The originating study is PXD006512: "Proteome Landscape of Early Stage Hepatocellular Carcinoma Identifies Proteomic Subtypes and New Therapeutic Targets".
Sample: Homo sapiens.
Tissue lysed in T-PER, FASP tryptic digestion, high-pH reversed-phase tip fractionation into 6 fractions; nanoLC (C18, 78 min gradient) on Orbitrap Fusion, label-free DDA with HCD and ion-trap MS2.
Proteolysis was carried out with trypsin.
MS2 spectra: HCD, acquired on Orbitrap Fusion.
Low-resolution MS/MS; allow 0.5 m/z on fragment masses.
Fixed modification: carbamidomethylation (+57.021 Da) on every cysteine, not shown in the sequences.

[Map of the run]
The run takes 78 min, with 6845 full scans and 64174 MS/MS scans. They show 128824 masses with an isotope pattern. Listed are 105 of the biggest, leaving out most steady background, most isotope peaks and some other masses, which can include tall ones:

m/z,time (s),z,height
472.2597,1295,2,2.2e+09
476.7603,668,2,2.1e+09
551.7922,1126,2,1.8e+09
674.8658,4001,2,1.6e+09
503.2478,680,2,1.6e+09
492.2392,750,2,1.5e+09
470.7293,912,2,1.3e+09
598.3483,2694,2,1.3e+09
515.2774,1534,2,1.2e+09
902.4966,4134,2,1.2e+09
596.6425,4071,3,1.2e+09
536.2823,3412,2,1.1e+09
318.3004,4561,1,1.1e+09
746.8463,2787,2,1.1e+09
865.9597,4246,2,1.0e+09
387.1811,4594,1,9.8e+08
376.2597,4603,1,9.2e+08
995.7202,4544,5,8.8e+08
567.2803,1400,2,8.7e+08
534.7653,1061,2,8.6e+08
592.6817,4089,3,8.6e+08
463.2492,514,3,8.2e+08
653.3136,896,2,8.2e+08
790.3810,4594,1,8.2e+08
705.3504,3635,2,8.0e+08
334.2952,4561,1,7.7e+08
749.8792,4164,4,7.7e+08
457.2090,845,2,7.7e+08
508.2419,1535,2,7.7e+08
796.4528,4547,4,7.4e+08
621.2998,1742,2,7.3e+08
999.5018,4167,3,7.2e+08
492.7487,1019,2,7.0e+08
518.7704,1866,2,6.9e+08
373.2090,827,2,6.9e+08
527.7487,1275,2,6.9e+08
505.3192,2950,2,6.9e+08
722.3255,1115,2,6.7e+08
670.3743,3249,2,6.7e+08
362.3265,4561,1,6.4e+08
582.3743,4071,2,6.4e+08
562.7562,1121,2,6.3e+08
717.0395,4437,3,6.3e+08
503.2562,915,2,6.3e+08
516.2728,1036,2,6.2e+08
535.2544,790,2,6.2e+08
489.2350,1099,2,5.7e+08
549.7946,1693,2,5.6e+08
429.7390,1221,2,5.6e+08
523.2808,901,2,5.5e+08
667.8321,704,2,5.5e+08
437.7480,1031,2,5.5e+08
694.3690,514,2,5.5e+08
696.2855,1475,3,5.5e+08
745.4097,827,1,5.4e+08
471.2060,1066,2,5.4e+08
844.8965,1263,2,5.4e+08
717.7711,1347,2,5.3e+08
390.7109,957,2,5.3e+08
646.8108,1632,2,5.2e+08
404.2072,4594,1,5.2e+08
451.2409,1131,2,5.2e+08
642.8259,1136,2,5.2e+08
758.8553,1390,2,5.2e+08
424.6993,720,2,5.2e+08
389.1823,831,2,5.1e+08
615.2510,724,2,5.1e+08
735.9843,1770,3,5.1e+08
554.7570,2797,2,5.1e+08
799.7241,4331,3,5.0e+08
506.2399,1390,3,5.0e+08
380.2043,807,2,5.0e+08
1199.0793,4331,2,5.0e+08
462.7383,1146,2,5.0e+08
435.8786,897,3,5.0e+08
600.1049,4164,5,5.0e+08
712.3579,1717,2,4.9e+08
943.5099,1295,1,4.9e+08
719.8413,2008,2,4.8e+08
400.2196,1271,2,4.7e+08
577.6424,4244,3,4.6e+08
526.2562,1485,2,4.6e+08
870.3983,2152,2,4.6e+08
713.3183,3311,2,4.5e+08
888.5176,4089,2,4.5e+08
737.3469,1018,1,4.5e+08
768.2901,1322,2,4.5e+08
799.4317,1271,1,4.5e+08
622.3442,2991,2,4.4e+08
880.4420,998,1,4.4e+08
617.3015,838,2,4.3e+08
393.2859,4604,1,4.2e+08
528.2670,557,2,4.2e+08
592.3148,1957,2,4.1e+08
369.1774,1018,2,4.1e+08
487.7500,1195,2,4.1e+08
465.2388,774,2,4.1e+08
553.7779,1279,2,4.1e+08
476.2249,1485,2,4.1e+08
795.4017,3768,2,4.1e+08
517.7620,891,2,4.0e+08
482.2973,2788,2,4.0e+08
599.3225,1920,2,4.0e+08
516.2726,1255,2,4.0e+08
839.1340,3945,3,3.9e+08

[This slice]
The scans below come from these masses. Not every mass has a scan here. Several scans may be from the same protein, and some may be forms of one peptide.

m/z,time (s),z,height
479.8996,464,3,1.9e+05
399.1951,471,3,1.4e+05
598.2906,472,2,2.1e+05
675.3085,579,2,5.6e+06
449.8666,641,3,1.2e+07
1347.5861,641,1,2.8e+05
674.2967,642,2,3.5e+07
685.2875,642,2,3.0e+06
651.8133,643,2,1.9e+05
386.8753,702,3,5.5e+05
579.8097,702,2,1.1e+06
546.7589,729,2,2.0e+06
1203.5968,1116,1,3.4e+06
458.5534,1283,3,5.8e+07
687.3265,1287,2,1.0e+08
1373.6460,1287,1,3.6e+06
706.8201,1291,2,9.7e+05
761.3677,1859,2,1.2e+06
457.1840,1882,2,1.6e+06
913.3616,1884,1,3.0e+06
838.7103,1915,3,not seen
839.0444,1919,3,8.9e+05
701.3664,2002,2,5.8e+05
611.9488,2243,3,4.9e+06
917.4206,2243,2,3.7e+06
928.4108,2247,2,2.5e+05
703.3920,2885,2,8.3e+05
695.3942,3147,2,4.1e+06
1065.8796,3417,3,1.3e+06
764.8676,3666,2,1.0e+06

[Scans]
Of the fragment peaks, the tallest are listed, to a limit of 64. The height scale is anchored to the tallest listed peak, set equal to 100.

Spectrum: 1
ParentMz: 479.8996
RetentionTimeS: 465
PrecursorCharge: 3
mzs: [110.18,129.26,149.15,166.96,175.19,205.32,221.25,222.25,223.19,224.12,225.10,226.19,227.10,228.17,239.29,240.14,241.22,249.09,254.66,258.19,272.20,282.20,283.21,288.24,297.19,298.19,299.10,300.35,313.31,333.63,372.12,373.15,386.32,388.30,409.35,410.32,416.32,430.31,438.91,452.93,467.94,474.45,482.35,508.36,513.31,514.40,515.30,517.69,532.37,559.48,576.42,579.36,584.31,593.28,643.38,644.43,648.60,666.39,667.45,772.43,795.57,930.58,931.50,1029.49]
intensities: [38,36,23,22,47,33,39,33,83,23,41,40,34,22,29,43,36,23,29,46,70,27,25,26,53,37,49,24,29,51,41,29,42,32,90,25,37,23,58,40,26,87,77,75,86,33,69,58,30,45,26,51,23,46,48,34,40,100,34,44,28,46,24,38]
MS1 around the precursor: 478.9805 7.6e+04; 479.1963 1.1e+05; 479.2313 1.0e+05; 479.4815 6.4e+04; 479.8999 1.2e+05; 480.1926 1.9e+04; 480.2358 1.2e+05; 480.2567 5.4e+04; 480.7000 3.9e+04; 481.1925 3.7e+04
Fragment matches: 110.18 imm H | 175.19 y1 | 223.19 y6 3+ | 254.66 y4 2+ | 258.19 b4 2+ | 272.20 y2 | 333.63 y6 2+ | 386.32 b3 | 409.35 y3 | 410.32 y3 isotope | 430.31 b7 2+ | 508.36 y4 | 515.30 b4 or b9 2+ | 579.36 y5 | 643.38 b5 | 666.39 y6 | 667.45 y6 isotope | 772.43 b6 | 795.57 y7 | 1029.49 b9
Sequences that fit:
1. NRN(deam)EQESAVHPR [65%]
2. N(deam)RNEQESAVHPR [25%]
Positional isomers that this scan does not fully resolve.

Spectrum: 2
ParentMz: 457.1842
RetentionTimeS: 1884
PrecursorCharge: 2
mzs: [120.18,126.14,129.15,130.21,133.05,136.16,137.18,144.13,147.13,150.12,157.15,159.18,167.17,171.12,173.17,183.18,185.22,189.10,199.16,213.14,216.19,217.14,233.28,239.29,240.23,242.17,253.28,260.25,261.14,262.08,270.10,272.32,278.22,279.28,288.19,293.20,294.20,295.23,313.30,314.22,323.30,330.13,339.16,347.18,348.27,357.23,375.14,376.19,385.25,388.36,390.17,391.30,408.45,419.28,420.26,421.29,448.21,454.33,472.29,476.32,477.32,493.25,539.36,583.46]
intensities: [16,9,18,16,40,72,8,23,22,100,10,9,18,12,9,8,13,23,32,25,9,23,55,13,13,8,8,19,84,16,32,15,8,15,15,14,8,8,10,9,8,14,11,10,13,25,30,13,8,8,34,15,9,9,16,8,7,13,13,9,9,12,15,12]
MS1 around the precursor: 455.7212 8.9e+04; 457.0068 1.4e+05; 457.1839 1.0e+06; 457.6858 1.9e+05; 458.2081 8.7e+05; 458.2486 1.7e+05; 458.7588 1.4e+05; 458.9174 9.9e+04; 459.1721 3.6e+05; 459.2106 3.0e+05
Fragment matches: 136.16 imm Y | 150.12 y1 | 189.10 a2 | 199.16 b2-H2O | 217.14 b2 | 260.25 a3 | 270.10 b3-H2O | 279.28 y2 | 288.19 b3 | 357.23 b4-H2O | 375.14 b4 | 448.21 prec-H2O 2+ | 472.29 b5 | 539.36 y4
Sequences that fit:
1. DTASPYEM [99%]

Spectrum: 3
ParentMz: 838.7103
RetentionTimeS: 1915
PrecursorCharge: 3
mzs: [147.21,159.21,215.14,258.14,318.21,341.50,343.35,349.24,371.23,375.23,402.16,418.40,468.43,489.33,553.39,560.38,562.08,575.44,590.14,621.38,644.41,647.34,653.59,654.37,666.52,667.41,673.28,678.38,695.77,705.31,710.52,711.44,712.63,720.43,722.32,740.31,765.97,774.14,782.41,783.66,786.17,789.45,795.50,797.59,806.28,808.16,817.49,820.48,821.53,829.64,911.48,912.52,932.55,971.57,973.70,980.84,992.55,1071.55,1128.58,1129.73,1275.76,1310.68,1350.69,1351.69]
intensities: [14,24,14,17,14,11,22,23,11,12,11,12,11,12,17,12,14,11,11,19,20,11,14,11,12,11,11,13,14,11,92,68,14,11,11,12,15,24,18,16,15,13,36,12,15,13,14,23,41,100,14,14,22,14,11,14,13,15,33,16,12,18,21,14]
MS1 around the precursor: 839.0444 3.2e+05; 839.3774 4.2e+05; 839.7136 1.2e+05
Fragment matches: 159.21 a2 | 258.14 b3 | 343.35 y3 | 560.38 b7 | 711.44 y7 | 712.63 y7 isotope | 722.32 b16 2+ | 782.41 y8 | 817.49 b10 | 911.48 y9 | 912.52 b11-H2O | 1071.55 y10 | 1128.58 y11 | 1129.73 y11 isotope | 1310.68 y13-NH3
Sequences that fit:
1. GEAASGSGAELQEQAGCEAPEAAAPR [90%]

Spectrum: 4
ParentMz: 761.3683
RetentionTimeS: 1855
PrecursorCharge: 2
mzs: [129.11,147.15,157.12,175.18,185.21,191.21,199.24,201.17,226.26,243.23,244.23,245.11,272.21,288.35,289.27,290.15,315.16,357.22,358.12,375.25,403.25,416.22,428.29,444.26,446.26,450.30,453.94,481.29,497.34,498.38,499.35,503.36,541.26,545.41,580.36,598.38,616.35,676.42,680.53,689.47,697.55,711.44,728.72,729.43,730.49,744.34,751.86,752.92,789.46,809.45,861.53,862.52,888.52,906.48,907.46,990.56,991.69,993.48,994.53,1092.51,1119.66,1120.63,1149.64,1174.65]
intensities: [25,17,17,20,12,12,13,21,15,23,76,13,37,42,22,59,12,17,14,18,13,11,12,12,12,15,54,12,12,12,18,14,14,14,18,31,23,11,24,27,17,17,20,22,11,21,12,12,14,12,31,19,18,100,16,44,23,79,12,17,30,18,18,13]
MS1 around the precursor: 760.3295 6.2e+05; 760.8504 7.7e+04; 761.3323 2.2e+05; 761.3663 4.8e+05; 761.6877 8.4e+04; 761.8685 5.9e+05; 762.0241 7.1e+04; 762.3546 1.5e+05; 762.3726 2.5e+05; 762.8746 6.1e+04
Fragment matches: 129.11 y1-H2O | 147.15 y1 or a2 | 157.12 b2-H2O | 175.18 b2 | 226.26 y2-H2O | 244.23 y2 | 272.21 b3-H2O | 290.15 b3 | 357.22 y3 | 375.25 a4 | 403.25 b4 | 444.26 y4 | 545.41 y5 | 689.47 y7 | 744.34 b7-H2O | 861.53 y9 | 862.52 y9 isotope | 990.56 y10 | 991.69 y10 isotope | 1119.66 y11 | 1120.63 y11 isotope
Sequences that fit:
1. SSDLEETAGSTSIPK [99%]

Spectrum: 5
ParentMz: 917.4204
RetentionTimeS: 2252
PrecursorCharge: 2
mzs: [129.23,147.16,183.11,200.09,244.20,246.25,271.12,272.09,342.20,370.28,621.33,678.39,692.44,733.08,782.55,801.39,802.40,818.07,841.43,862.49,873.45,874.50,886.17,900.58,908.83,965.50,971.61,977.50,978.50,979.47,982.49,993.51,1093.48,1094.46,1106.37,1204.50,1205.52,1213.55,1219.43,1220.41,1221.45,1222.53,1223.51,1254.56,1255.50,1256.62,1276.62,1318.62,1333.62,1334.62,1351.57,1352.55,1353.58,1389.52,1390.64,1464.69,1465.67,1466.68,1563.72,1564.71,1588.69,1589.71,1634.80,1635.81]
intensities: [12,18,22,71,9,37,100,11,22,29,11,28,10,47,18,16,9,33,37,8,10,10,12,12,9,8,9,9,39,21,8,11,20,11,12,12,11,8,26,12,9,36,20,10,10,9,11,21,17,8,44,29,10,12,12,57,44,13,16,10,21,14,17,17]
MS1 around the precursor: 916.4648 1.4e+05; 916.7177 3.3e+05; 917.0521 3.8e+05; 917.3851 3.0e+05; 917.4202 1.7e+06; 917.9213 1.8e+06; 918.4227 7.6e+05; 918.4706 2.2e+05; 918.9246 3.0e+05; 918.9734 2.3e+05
Fragment matches: 129.23 y1-H2O | 147.16 y1 | 183.11 b2-NH3 | 200.09 b2 | 246.25 y2 | 271.12 b3 | 342.20 a4 | 370.28 b4 | 621.33 y5 | 678.39 y6 | 733.08 y12 2+ | 782.55 y13 2+ | 818.07 y14 2+ | 841.43 y7 | 965.50 a9 | 978.50 y8 | 979.47 y8 isotope | 993.51 b9 | 1093.48 y9 | 1094.46 y9 isotope | 1204.50 y10-H2O | 1213.55 b11 | 1222.53 y10 | 1223.51 y10 isotope | 1333.62 y11-H2O | 1351.57 y11 | 1352.55 y11 isotope | 1464.69 y12 | 1465.67 y12 isotope | 1563.72 y13 | 1564.71 y13 isotope | 1588.69 b14 | 1589.71 b14 isotope | 1634.80 y14 | 1635.81 y14 isotope
Sequences that fit:
1. AQAVLEEDHYGMEDVK [99%]

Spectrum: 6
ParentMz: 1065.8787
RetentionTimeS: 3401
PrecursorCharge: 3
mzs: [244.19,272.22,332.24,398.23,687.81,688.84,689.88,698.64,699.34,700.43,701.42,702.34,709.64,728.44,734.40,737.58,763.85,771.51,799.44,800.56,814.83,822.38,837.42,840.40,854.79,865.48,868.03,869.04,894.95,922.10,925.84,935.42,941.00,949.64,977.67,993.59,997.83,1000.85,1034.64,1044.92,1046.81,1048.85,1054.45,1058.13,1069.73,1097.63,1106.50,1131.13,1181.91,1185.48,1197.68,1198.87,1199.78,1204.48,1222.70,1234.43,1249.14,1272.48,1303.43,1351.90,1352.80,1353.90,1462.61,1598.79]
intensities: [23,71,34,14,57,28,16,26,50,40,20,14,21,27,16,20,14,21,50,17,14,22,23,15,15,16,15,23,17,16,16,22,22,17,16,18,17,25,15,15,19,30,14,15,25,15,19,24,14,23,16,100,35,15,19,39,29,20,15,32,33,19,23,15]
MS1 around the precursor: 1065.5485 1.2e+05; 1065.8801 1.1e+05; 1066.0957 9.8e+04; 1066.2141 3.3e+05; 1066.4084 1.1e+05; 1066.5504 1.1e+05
Fragment matches: 244.19 y2 | 332.24 b3 | 398.23 y4-H2O | 699.34 y7 | 728.44 b6 | 737.58 b13 2+ | 799.44 b7 | 800.56 b7 isotope | 837.42 b15 2+ | 935.42 y9 | 993.59 y27 3+ | 1048.85 y10 | 1131.13 b20 2+ | 1185.48 y11 | 1197.68 b11 | 1234.43 y23 2+ | 1249.14 b22 2+ | 1303.43 y24 2+
Sequences that fit:
1. AFLMQHAPAN(deam)DYLVTSHIHLHVPEGATPK [65%]
2. AFLMQHAPANDYLVTSHIHLHVPEGATPK at M+1 [20%]
A deamidated peptide is hard to tell from a heavier isotope of the unmodified one.

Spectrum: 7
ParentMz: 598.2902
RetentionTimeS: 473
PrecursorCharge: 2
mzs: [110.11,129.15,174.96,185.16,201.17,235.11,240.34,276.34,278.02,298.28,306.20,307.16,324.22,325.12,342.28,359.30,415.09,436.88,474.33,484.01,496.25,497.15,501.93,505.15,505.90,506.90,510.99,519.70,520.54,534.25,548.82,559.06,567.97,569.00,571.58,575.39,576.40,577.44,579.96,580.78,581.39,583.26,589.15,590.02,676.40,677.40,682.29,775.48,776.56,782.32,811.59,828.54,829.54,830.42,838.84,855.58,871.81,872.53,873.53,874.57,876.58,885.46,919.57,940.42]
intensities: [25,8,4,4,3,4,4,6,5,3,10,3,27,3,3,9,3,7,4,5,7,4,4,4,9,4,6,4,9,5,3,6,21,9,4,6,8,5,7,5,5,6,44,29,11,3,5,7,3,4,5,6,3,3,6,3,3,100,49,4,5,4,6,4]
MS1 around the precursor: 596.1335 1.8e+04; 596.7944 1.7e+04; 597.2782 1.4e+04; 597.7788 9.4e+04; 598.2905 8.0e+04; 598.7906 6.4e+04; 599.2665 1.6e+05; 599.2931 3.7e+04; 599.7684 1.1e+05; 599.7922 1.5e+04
Fragment matches: 110.11 imm H | 306.20 b3-H2O | 324.22 b3 | 342.28 y3-NH3 | 359.30 y3 | 575.39 y5 | 589.15 prec-H2O 2+ | 676.40 y6 | 677.40 y6 isotope | 775.48 y7 | 776.56 y7 isotope | 855.58 y8-NH3 | 872.53 y8 | 873.53 y8 isotope
Sequences that fit:
1. EGHPVTSEPSR [99%]

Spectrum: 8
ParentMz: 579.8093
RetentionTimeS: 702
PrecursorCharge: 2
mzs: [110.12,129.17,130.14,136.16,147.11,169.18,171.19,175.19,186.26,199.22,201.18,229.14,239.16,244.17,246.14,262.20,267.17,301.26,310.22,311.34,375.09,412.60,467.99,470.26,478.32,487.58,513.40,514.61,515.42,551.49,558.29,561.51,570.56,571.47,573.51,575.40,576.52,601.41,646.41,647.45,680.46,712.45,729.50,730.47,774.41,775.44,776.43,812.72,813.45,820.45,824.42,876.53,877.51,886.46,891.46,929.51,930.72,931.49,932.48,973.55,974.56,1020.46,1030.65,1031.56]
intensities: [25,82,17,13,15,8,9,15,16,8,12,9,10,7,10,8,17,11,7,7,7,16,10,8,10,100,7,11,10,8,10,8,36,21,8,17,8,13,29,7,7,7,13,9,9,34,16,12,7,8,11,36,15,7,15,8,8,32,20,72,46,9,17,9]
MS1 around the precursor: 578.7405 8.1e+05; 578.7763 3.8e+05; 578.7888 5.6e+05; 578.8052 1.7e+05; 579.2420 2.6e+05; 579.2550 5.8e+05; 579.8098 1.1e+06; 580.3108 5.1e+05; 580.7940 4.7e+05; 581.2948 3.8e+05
Fragment matches: 169.18 b2-NH3 | 175.19 y1 | 186.26 b2 | 229.14 y2-NH3 | 246.14 y2 | 487.58 y9 2+ | 513.40 b5 | 551.49 y10 2+ | 570.56 prec-H2O 2+ | 575.40 y5 | 576.52 y5 isotope | 646.41 y6 | 647.45 y6 isotope | 775.44 y7 | 776.43 y7 isotope | 876.53 y8 | 877.51 y8 isotope | 973.55 y9 | 974.56 y9 isotope
Sequences that fit:
1. GKPTEASIEAR [99%]

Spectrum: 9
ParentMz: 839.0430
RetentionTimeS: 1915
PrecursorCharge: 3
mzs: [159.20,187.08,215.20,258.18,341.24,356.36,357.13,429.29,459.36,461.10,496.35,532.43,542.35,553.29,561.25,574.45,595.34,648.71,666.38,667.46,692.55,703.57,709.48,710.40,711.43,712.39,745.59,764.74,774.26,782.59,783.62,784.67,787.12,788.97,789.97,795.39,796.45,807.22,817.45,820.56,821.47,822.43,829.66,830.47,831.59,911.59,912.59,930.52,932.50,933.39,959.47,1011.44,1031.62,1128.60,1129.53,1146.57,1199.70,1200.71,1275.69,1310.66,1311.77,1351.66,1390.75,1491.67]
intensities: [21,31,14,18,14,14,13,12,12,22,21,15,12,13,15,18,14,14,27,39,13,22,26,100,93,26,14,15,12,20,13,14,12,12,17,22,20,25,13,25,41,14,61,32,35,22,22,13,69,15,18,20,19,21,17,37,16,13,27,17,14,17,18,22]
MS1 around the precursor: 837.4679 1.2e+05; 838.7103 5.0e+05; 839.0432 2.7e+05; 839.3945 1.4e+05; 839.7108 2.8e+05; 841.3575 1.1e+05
Fragment matches: 159.20 a2 | 187.08 b2 | 258.18 b3 | 356.36 y7 2+ | 542.35 b7-H2O | 782.59 y8 | 783.62 y8 isotope | 817.45 b10 | 911.59 y9 | 930.52 b11 | 1128.60 y11 | 1129.53 y11 isotope | 1199.70 y12 | 1200.71 y12 isotope | 1310.66 y13-NH3 | 1311.77 y13-NH3 isotope
Sequences that fit:
1. GEAASGSGAELQEQAGCEAPEAAAPR at M+1 [85%]

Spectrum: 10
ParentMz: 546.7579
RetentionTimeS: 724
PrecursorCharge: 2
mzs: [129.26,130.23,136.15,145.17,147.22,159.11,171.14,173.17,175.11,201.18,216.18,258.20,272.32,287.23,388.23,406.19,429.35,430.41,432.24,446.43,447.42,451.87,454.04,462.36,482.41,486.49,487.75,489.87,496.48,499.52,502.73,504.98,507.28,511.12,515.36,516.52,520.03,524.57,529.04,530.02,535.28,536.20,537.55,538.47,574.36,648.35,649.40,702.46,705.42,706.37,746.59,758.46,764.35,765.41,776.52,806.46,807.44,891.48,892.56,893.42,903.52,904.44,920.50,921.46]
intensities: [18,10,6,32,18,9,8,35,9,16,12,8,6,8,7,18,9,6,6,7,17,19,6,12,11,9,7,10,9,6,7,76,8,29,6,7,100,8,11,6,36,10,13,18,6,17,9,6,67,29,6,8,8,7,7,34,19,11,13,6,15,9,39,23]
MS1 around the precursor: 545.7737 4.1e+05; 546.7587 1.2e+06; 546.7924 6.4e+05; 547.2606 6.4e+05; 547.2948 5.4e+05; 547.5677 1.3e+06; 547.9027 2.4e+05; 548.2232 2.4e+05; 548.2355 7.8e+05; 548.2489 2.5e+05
Fragment matches: 145.17 a2 | 173.17 b2 | 175.11 y1 | 287.23 b3 | 406.19 y3 | 496.48 y9 2+ | 535.28 y4 | 536.20 y4 isotope | 648.35 y5 | 649.40 y5 isotope | 705.42 y6 | 706.37 y6 isotope | 758.46 b8 | 806.46 y7 | 807.44 y7 isotope | 920.50 y8 | 921.46 y8 isotope
Sequences that fit:
1. TANTGIEACR [99%]

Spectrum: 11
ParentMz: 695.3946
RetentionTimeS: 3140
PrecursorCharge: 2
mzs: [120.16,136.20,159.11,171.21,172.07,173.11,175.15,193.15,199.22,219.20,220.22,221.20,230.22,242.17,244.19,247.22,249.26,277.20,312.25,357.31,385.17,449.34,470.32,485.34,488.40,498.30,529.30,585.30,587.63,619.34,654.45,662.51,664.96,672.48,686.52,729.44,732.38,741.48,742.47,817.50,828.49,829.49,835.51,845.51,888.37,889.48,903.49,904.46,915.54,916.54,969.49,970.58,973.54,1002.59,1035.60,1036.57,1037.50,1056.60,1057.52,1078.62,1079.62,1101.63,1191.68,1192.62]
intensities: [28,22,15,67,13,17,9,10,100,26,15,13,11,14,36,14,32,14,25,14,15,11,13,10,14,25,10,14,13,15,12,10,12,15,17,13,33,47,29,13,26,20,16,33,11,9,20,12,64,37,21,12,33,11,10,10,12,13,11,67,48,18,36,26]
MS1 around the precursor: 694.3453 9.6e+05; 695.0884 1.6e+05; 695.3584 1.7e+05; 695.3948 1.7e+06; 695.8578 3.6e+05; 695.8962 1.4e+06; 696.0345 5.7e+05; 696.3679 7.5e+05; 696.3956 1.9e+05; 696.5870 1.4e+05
Fragment matches: 136.20 imm Y | 171.21 a2 | 199.22 b2 | 244.19 y2 | 312.25 b3 | 357.31 y3 | 470.32 y4-H2O | 488.40 y4 | 686.52 prec-H2O 2+ | 741.48 y7 | 742.47 y7 isotope | 828.49 y8 | 915.54 y9 | 916.54 y9 isotope | 1078.62 y10 | 1079.62 y10 isotope | 1191.68 y11 | 1192.62 y11 isotope
Sequences that fit:
1. VVIYSSPGVMLPK [99%]

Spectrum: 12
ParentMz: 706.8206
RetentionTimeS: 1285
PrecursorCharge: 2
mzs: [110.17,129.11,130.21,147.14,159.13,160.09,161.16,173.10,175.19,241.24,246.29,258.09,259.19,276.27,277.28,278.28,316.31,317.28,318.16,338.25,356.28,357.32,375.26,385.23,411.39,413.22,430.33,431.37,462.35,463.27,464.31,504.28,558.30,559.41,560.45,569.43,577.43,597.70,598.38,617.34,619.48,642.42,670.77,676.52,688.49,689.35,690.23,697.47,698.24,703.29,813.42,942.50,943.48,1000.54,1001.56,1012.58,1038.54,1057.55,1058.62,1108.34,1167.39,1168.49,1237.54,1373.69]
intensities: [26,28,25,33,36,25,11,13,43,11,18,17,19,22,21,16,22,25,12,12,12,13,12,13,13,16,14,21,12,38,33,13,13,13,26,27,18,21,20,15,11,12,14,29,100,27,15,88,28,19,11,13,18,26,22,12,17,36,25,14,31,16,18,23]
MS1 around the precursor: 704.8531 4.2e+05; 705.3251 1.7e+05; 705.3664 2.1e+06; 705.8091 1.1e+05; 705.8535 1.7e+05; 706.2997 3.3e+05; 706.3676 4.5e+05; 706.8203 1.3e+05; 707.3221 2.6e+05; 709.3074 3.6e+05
Fragment matches: 110.17 imm H | 129.11 y1-H2O | 147.14 y1 | 246.29 y2 | 258.09 b3-H2O | 276.27 b3 | 357.32 y3-H2O | 375.26 y3 | 385.23 a4 | 413.22 b4 | 463.27 y7-H2O 2+ | 504.28 y4 | 569.43 y9 2+ | 617.34 b6 | 697.47 prec-H2O 2+ | 943.48 y7 | 1000.54 y8 | 1038.54 b9 | 1167.39 b10 | 1168.49 b10 isotope
Sequences that fit:
1. STSHGFYEEEVK [99%]

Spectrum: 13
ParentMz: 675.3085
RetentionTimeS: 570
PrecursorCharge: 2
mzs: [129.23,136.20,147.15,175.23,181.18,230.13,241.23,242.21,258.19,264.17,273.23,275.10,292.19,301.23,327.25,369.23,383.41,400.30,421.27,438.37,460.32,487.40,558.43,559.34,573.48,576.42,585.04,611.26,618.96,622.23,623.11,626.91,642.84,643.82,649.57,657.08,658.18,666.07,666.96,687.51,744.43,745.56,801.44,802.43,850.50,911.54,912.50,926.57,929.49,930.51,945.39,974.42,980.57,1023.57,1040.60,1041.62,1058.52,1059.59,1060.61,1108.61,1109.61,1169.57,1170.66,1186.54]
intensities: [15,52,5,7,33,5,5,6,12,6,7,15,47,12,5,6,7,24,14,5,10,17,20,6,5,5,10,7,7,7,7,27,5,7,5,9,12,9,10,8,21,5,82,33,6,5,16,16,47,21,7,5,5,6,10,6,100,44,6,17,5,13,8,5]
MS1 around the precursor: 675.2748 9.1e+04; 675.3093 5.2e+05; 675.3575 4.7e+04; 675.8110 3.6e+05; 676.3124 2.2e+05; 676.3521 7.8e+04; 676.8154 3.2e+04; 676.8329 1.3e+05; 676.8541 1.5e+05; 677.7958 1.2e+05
Fragment matches: 175.23 y1 | 264.17 a2 | 275.10 b2-NH3 | 292.19 b2 | 400.30 y3 | 421.27 b3 | 487.40 y4 | 558.43 y5 | 559.34 y5 isotope | 585.04 y11-H2O 2+ | 687.51 y6 | 744.43 y7 | 745.56 y7 isotope | 801.44 y8 | 802.43 y8 isotope | 911.54 y9-H2O | 912.50 y9-NH3 | 929.49 y9 | 930.51 y9 isotope | 1040.60 y10-H2O | 1041.62 y10-H2O isotope | 1058.52 y10 | 1059.59 y10 isotope | 1169.57 y11-NH3 | 1170.66 y11-NH3 isotope | 1186.54 y11
Sequences that fit:
1. YQEQGGEASPQR [99%]

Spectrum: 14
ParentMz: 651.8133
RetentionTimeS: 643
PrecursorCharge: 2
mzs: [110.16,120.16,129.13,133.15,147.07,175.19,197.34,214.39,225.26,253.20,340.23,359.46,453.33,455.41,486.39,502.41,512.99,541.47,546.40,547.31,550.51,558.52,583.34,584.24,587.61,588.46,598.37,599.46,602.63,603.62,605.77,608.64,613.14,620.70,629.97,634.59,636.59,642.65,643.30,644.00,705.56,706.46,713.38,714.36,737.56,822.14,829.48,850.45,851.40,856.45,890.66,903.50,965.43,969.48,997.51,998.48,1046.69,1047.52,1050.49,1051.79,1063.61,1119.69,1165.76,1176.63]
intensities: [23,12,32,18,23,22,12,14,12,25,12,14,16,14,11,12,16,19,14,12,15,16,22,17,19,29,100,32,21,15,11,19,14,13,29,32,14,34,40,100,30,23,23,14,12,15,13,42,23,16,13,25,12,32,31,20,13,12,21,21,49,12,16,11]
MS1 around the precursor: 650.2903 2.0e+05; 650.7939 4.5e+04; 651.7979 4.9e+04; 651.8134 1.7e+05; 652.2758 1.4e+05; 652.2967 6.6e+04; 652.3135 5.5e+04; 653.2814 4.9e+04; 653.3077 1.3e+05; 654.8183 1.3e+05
Fragment matches: 175.19 y1 | 253.20 b2 | 340.23 b3 | 453.33 b4 | 583.34 y11 2+ | 598.37 y6 | 599.46 y6 isotope | 642.65 prec-H2O 2+ | 713.38 y7 | 850.45 y8 | 851.40 y8 isotope | 1050.49 y10 | 1165.76 y11
Sequences that fit:
1. HDSLHDPAAPSR [99%]

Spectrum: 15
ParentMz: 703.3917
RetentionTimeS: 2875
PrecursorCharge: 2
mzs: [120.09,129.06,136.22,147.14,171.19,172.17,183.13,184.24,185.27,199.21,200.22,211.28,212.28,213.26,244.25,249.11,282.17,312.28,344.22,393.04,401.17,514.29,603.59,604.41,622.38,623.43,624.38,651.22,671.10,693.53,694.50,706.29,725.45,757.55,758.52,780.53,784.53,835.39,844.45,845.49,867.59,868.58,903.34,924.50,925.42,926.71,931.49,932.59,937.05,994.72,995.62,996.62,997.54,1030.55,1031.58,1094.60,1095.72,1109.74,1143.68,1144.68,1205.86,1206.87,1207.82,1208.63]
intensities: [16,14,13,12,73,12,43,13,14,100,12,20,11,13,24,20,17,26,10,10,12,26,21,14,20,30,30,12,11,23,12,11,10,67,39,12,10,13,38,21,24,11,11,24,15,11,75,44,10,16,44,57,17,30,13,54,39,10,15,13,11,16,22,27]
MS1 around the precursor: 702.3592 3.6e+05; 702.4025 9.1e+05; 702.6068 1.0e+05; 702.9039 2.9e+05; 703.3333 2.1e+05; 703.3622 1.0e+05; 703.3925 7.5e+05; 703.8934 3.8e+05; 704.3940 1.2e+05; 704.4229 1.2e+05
Relative to scan 11, the neutral mass is about 15.99 Da heavier. Recurring here: scan 11's b2, b3 and y2. Moved by the same mass: that scan's y7 to 757.55, y8 to 844.45, y9 to 931.49, y10 to 1094.60, y11 to 1207.82.
Fragment matches: 136.22 imm Y | 147.14 y1 | 171.19 a2 | 199.21 b2 | 244.25 y2 | 312.28 b3 | 603.59 y5 | 757.55 y7 | 758.52 y7 isotope | 844.45 y8 | 845.49 y8 isotope | 931.49 y9 | 932.59 y9 isotope | 1094.60 y10 | 1095.72 y10 isotope | 1207.82 y11
Sequences that fit:
1. VVIYSSPGVM(ox)LPK [99%]

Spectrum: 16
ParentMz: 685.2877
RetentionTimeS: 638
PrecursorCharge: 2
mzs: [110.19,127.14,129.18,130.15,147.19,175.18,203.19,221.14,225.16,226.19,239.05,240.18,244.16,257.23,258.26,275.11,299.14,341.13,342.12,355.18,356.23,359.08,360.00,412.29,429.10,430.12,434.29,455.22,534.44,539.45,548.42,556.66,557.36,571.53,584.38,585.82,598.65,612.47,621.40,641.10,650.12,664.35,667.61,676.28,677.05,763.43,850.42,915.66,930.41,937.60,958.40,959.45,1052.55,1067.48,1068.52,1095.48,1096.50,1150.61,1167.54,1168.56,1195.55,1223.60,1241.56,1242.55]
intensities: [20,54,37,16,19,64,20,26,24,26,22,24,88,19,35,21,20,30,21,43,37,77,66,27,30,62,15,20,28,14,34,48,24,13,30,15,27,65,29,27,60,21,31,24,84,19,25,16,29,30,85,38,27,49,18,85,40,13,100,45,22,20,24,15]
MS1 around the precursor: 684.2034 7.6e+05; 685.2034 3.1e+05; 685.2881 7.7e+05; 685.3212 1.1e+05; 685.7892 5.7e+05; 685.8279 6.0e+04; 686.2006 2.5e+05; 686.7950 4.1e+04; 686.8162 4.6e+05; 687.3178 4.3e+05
Fragment matches: none made
Sequences that fit: no confident match

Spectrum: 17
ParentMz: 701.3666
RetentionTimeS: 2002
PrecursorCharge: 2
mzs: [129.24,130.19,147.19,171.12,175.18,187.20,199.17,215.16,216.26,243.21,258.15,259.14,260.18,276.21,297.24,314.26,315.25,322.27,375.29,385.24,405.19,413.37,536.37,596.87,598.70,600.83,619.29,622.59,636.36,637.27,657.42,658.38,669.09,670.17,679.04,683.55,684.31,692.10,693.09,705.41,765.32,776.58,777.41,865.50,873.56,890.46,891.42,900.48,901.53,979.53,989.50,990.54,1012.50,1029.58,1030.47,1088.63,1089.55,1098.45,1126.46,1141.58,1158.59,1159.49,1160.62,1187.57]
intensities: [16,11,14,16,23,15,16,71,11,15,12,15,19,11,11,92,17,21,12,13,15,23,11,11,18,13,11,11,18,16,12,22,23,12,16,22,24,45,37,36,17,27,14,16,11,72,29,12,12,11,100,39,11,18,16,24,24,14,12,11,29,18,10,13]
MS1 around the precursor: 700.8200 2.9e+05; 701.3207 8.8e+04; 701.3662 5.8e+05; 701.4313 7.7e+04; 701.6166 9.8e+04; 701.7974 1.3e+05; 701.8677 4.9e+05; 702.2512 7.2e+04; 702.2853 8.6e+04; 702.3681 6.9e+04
Fragment matches: 129.24 y1-H2O | 147.19 y1 | 187.20 a2 | 215.16 b2 | 243.21 y2-NH3 | 260.18 y2 | 314.26 b3 | 375.29 y3 | 385.24 a4 | 413.37 b4 | 692.10 prec-H2O 2+ | 705.41 y6 | 776.58 y7 | 777.41 y7 isotope | 890.46 y8 | 891.42 y8 isotope | 989.50 y9 | 990.54 y9 isotope | 1088.63 y10 | 1187.57 y11
Sequences that fit:
1. VDVVVNASNEDLK [99%]

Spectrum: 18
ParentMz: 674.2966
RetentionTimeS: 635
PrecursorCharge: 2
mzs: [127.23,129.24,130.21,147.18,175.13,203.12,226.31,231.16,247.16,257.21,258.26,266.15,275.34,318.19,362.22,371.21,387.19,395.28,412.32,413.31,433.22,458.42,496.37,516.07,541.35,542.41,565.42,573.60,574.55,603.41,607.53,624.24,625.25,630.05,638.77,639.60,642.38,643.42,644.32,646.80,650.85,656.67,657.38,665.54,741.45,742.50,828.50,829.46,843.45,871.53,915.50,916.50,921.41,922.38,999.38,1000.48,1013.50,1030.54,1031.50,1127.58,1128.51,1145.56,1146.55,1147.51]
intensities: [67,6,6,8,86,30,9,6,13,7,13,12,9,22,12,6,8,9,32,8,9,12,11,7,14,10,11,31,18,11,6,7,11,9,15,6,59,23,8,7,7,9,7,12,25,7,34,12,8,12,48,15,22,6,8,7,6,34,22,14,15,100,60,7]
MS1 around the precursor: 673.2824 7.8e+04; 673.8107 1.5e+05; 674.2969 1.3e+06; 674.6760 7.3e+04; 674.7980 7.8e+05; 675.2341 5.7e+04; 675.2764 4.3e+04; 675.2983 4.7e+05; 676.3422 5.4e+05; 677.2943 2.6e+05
Fragment matches: 129.24 y1-H2O | 147.18 y1 | 175.13 a2 | 203.12 b2 | 257.21 y2-H2O | 258.26 y2-NH3 | 275.34 y2 | 318.19 b3 | 371.21 y6 2+ | 395.28 y3-NH3 | 412.32 y3 | 413.31 y3 isotope | 433.22 b4 | 458.42 y8 2+ | 516.07 y9 2+ | 541.35 y4 | 573.60 y10 2+ | 625.25 y5-NH3 | 638.77 y11 2+ | 642.38 y5 | 643.42 y5 isotope | 665.54 prec-H2O 2+ | 741.45 y6 | 742.50 y6 isotope | 828.50 y7 | 829.46 y7 isotope | 915.50 y8 | 916.50 y8 isotope | 1013.50 y9-NH3 | 1030.54 y9 | 1031.50 y9 isotope | 1127.58 y10-H2O | 1128.51 y10-NH3 | 1145.56 y10 | 1146.55 y10 isotope
Sequences that fit:
1. AMDDSSVTEHQK [99%]

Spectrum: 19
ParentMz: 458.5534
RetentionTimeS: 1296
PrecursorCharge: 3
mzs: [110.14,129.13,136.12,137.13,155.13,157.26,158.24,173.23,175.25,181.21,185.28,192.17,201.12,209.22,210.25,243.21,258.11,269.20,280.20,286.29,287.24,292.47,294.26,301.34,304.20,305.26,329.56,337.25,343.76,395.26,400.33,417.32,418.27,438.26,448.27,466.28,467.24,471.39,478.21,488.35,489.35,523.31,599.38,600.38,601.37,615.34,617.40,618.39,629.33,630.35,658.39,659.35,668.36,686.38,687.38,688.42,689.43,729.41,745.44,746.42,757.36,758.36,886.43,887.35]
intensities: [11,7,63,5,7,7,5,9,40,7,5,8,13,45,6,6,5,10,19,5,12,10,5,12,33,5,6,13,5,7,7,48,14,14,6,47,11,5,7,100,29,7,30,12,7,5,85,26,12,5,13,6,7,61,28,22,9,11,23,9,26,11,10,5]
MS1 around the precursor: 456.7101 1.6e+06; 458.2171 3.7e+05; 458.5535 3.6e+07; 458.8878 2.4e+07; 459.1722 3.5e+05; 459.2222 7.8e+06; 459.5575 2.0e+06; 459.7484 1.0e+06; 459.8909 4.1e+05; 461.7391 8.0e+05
Fragment matches: 157.26 y1-H2O | 173.23 a2 | 175.25 y1 | 201.12 b2 | 286.29 y2-H2O | 287.24 y2-NH3 | 304.20 y2 | 343.76 b6 2+ | 400.33 y3-H2O | 418.27 y3 | 471.39 y4-H2O | 489.35 y4 | 599.38 y5-H2O | 617.40 y5 | 618.39 y5 isotope | 668.36 b6-H2O | 686.38 b6 | 687.38 b6 isotope | 757.36 b7 | 758.36 b7 isotope
Sequences that fit:
1. AEAEVWAQANER [99%]

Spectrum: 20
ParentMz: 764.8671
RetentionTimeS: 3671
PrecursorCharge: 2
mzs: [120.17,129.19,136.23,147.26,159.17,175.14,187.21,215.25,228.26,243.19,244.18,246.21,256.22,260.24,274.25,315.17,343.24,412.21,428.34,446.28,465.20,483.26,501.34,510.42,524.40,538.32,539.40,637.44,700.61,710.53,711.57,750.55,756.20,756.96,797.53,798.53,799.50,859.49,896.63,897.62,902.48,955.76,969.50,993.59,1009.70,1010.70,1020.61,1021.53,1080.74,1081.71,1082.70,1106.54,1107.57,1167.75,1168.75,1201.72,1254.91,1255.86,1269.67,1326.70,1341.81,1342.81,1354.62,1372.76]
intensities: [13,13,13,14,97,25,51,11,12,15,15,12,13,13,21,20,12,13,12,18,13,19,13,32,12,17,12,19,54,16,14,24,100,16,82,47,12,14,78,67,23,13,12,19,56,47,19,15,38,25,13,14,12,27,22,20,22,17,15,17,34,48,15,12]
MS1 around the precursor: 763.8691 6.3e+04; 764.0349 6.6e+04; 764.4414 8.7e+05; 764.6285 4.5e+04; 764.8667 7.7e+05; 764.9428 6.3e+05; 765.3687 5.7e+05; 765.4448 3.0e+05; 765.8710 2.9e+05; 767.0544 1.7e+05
Fragment matches: 136.23 imm Y | 175.14 y1 | 215.25 a2 | 243.19 b2 | 501.34 b4-H2O | 700.61 y11 2+ | 756.20 prec-H2O 2+ | 859.49 y7 | 1106.54 y9-NH3 | 1107.57 y9-NH3 isotope | 1269.67 y10-NH3 | 1354.62 b11
Sequences that fit:
1. ELYLEEALQNER with a sodium ion in place of a proton (+21.982 Da); the site is not settled [90%]

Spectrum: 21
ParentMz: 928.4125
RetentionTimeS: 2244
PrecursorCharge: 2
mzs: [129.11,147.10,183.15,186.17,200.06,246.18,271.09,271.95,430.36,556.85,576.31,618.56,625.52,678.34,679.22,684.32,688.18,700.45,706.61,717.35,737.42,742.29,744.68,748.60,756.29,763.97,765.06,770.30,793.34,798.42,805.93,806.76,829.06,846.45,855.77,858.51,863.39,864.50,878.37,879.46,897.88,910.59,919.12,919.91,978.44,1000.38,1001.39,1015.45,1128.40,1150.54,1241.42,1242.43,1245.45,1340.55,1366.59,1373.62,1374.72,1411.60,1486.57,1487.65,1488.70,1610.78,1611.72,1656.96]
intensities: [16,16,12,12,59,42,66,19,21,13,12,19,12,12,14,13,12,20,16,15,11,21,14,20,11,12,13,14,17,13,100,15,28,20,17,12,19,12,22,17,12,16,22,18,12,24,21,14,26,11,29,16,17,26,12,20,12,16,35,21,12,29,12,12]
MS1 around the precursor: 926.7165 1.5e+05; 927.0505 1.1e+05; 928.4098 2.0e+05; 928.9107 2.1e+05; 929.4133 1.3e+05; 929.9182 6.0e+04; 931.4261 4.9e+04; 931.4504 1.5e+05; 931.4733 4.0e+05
Against scan 5, the neutral mass is about 21.98 Da heavier. Shared peaks include scan 5's b2, b3, y1, y2, y6 and y8. Moved by the same mass, divided by the ion's charge: that scan's b9 to 1015.45, y11 to 1373.62, y12 to 1486.57, y13 2+ to 793.34, y14 2+ to 829.06.
Fragment matches: 129.11 y1-H2O | 147.10 y1 | 183.15 b2-NH3 | 200.06 b2 | 246.18 y2 | 271.09 b3 | 678.34 y6 | 793.34 y13 2+ | 805.93 b14 2+ | 829.06 y14 2+ | 878.37 b8 | 978.44 y8 | 1015.45 b9 | 1150.54 a10 | 1366.59 b12 | 1373.62 y11 | 1374.72 y11 isotope | 1486.57 y12 | 1487.65 y12 isotope
Sequences that fit:
1. AQAVLEEDHYGMEDVK plus a sodium ion in place of a proton (+21.982 Da), site not determined [90%]

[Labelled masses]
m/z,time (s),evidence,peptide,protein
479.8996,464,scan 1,NRN(deam)EQESAVHPR (site uncertain),DBNL
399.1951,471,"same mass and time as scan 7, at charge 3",EGHPVTSEPSR,TST
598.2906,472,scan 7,EGHPVTSEPSR,TST
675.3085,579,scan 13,YQEQGGEASPQR,DBNL
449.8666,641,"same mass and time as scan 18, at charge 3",AMDDSSVTEHQK,CRAT
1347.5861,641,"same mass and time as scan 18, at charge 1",AMDDSSVTEHQK,CRAT
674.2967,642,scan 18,AMDDSSVTEHQK,CRAT
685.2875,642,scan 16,unlabelled,-
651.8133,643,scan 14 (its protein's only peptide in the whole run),HDSLHDPAAPSR,ANKS1A (rests on one peptide)
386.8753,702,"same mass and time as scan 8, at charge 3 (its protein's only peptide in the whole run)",GKPTEASIEAR,SDAD1 (rests on one peptide)
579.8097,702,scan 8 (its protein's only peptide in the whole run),GKPTEASIEAR,SDAD1 (rests on one peptide)
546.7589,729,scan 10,TANTGIEACR,ACOX1
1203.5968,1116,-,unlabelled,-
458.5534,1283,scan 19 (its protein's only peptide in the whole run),AEAEVWAQANER,C6orf163 (rests on one peptide)
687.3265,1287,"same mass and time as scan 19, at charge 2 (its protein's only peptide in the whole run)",AEAEVWAQANER,C6orf163 (rests on one peptide)
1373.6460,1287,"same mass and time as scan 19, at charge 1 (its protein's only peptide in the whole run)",AEAEVWAQANER,C6orf163 (rests on one peptide)
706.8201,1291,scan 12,STSHGFYEEEVK,ECHDC1
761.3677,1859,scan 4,SSDLEETAGSTSIPK,NOP56
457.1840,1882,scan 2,DTASPYEM,TST
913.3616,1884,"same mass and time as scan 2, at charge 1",DTASPYEM,TST
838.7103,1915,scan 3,GEAASGSGAELQEQAGCEAPEAAAPR,FAM8A1
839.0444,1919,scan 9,GEAASGSGAELQEQAGCEAPEAAAPR at M+1,FAM8A1
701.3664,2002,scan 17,VDVVVNASNEDLK,PARP14
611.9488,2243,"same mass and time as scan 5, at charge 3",AQAVLEEDHYGMEDVK,LONP1
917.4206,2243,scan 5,AQAVLEEDHYGMEDVK,LONP1
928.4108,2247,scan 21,"AQAVLEEDHYGMEDVK and a sodium ion in place of a proton (+21.982 Da), position not fixed by the fragments",LONP1
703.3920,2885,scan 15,VVIYSSPGVM(ox)LPK,CRAT
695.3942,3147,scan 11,VVIYSSPGVMLPK,CRAT
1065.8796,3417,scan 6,AFLMQHAPAN(deam)DYLVTSHIHLHVPEGATPK (uncertain),LONP1
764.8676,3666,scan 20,ELYLEEALQNER + a sodium ion in place of a proton (+21.982 Da) (site open),ECHDC1

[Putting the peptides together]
- Scans 1 and 13: 2 peptides of Drebrin-like protein (DBNL, Q9UJU6). These scans cover residues 224-235 and 247-258 of its 430 residues.
- Scans 2 and 7: 2 peptides of Thiosulfate sulfurtransferase (TST, Q16762). These scans cover residues 66-73 and 137-147 of its 297 residues.
- Scans 5, 6 and 21: 2 peptides of Lon protease homolog, mitochondrial (LONP1, P36776). These scans cover residues 483-498 and 823-851 of its 959 residues.
- Scans 11, 15 and 18: 2 peptides of Carnitine O-acetyltransferase (CRAT, P43155). These scans cover residues 114-126 and 481-492 of its 626 residues.
- Scans 12 and 20: 2 peptides of Ethylmalonyl-CoA decarboxylase (ECHDC1, Q9NTX5). These scans cover residues 33-44 and 272-283 of its 307 residues.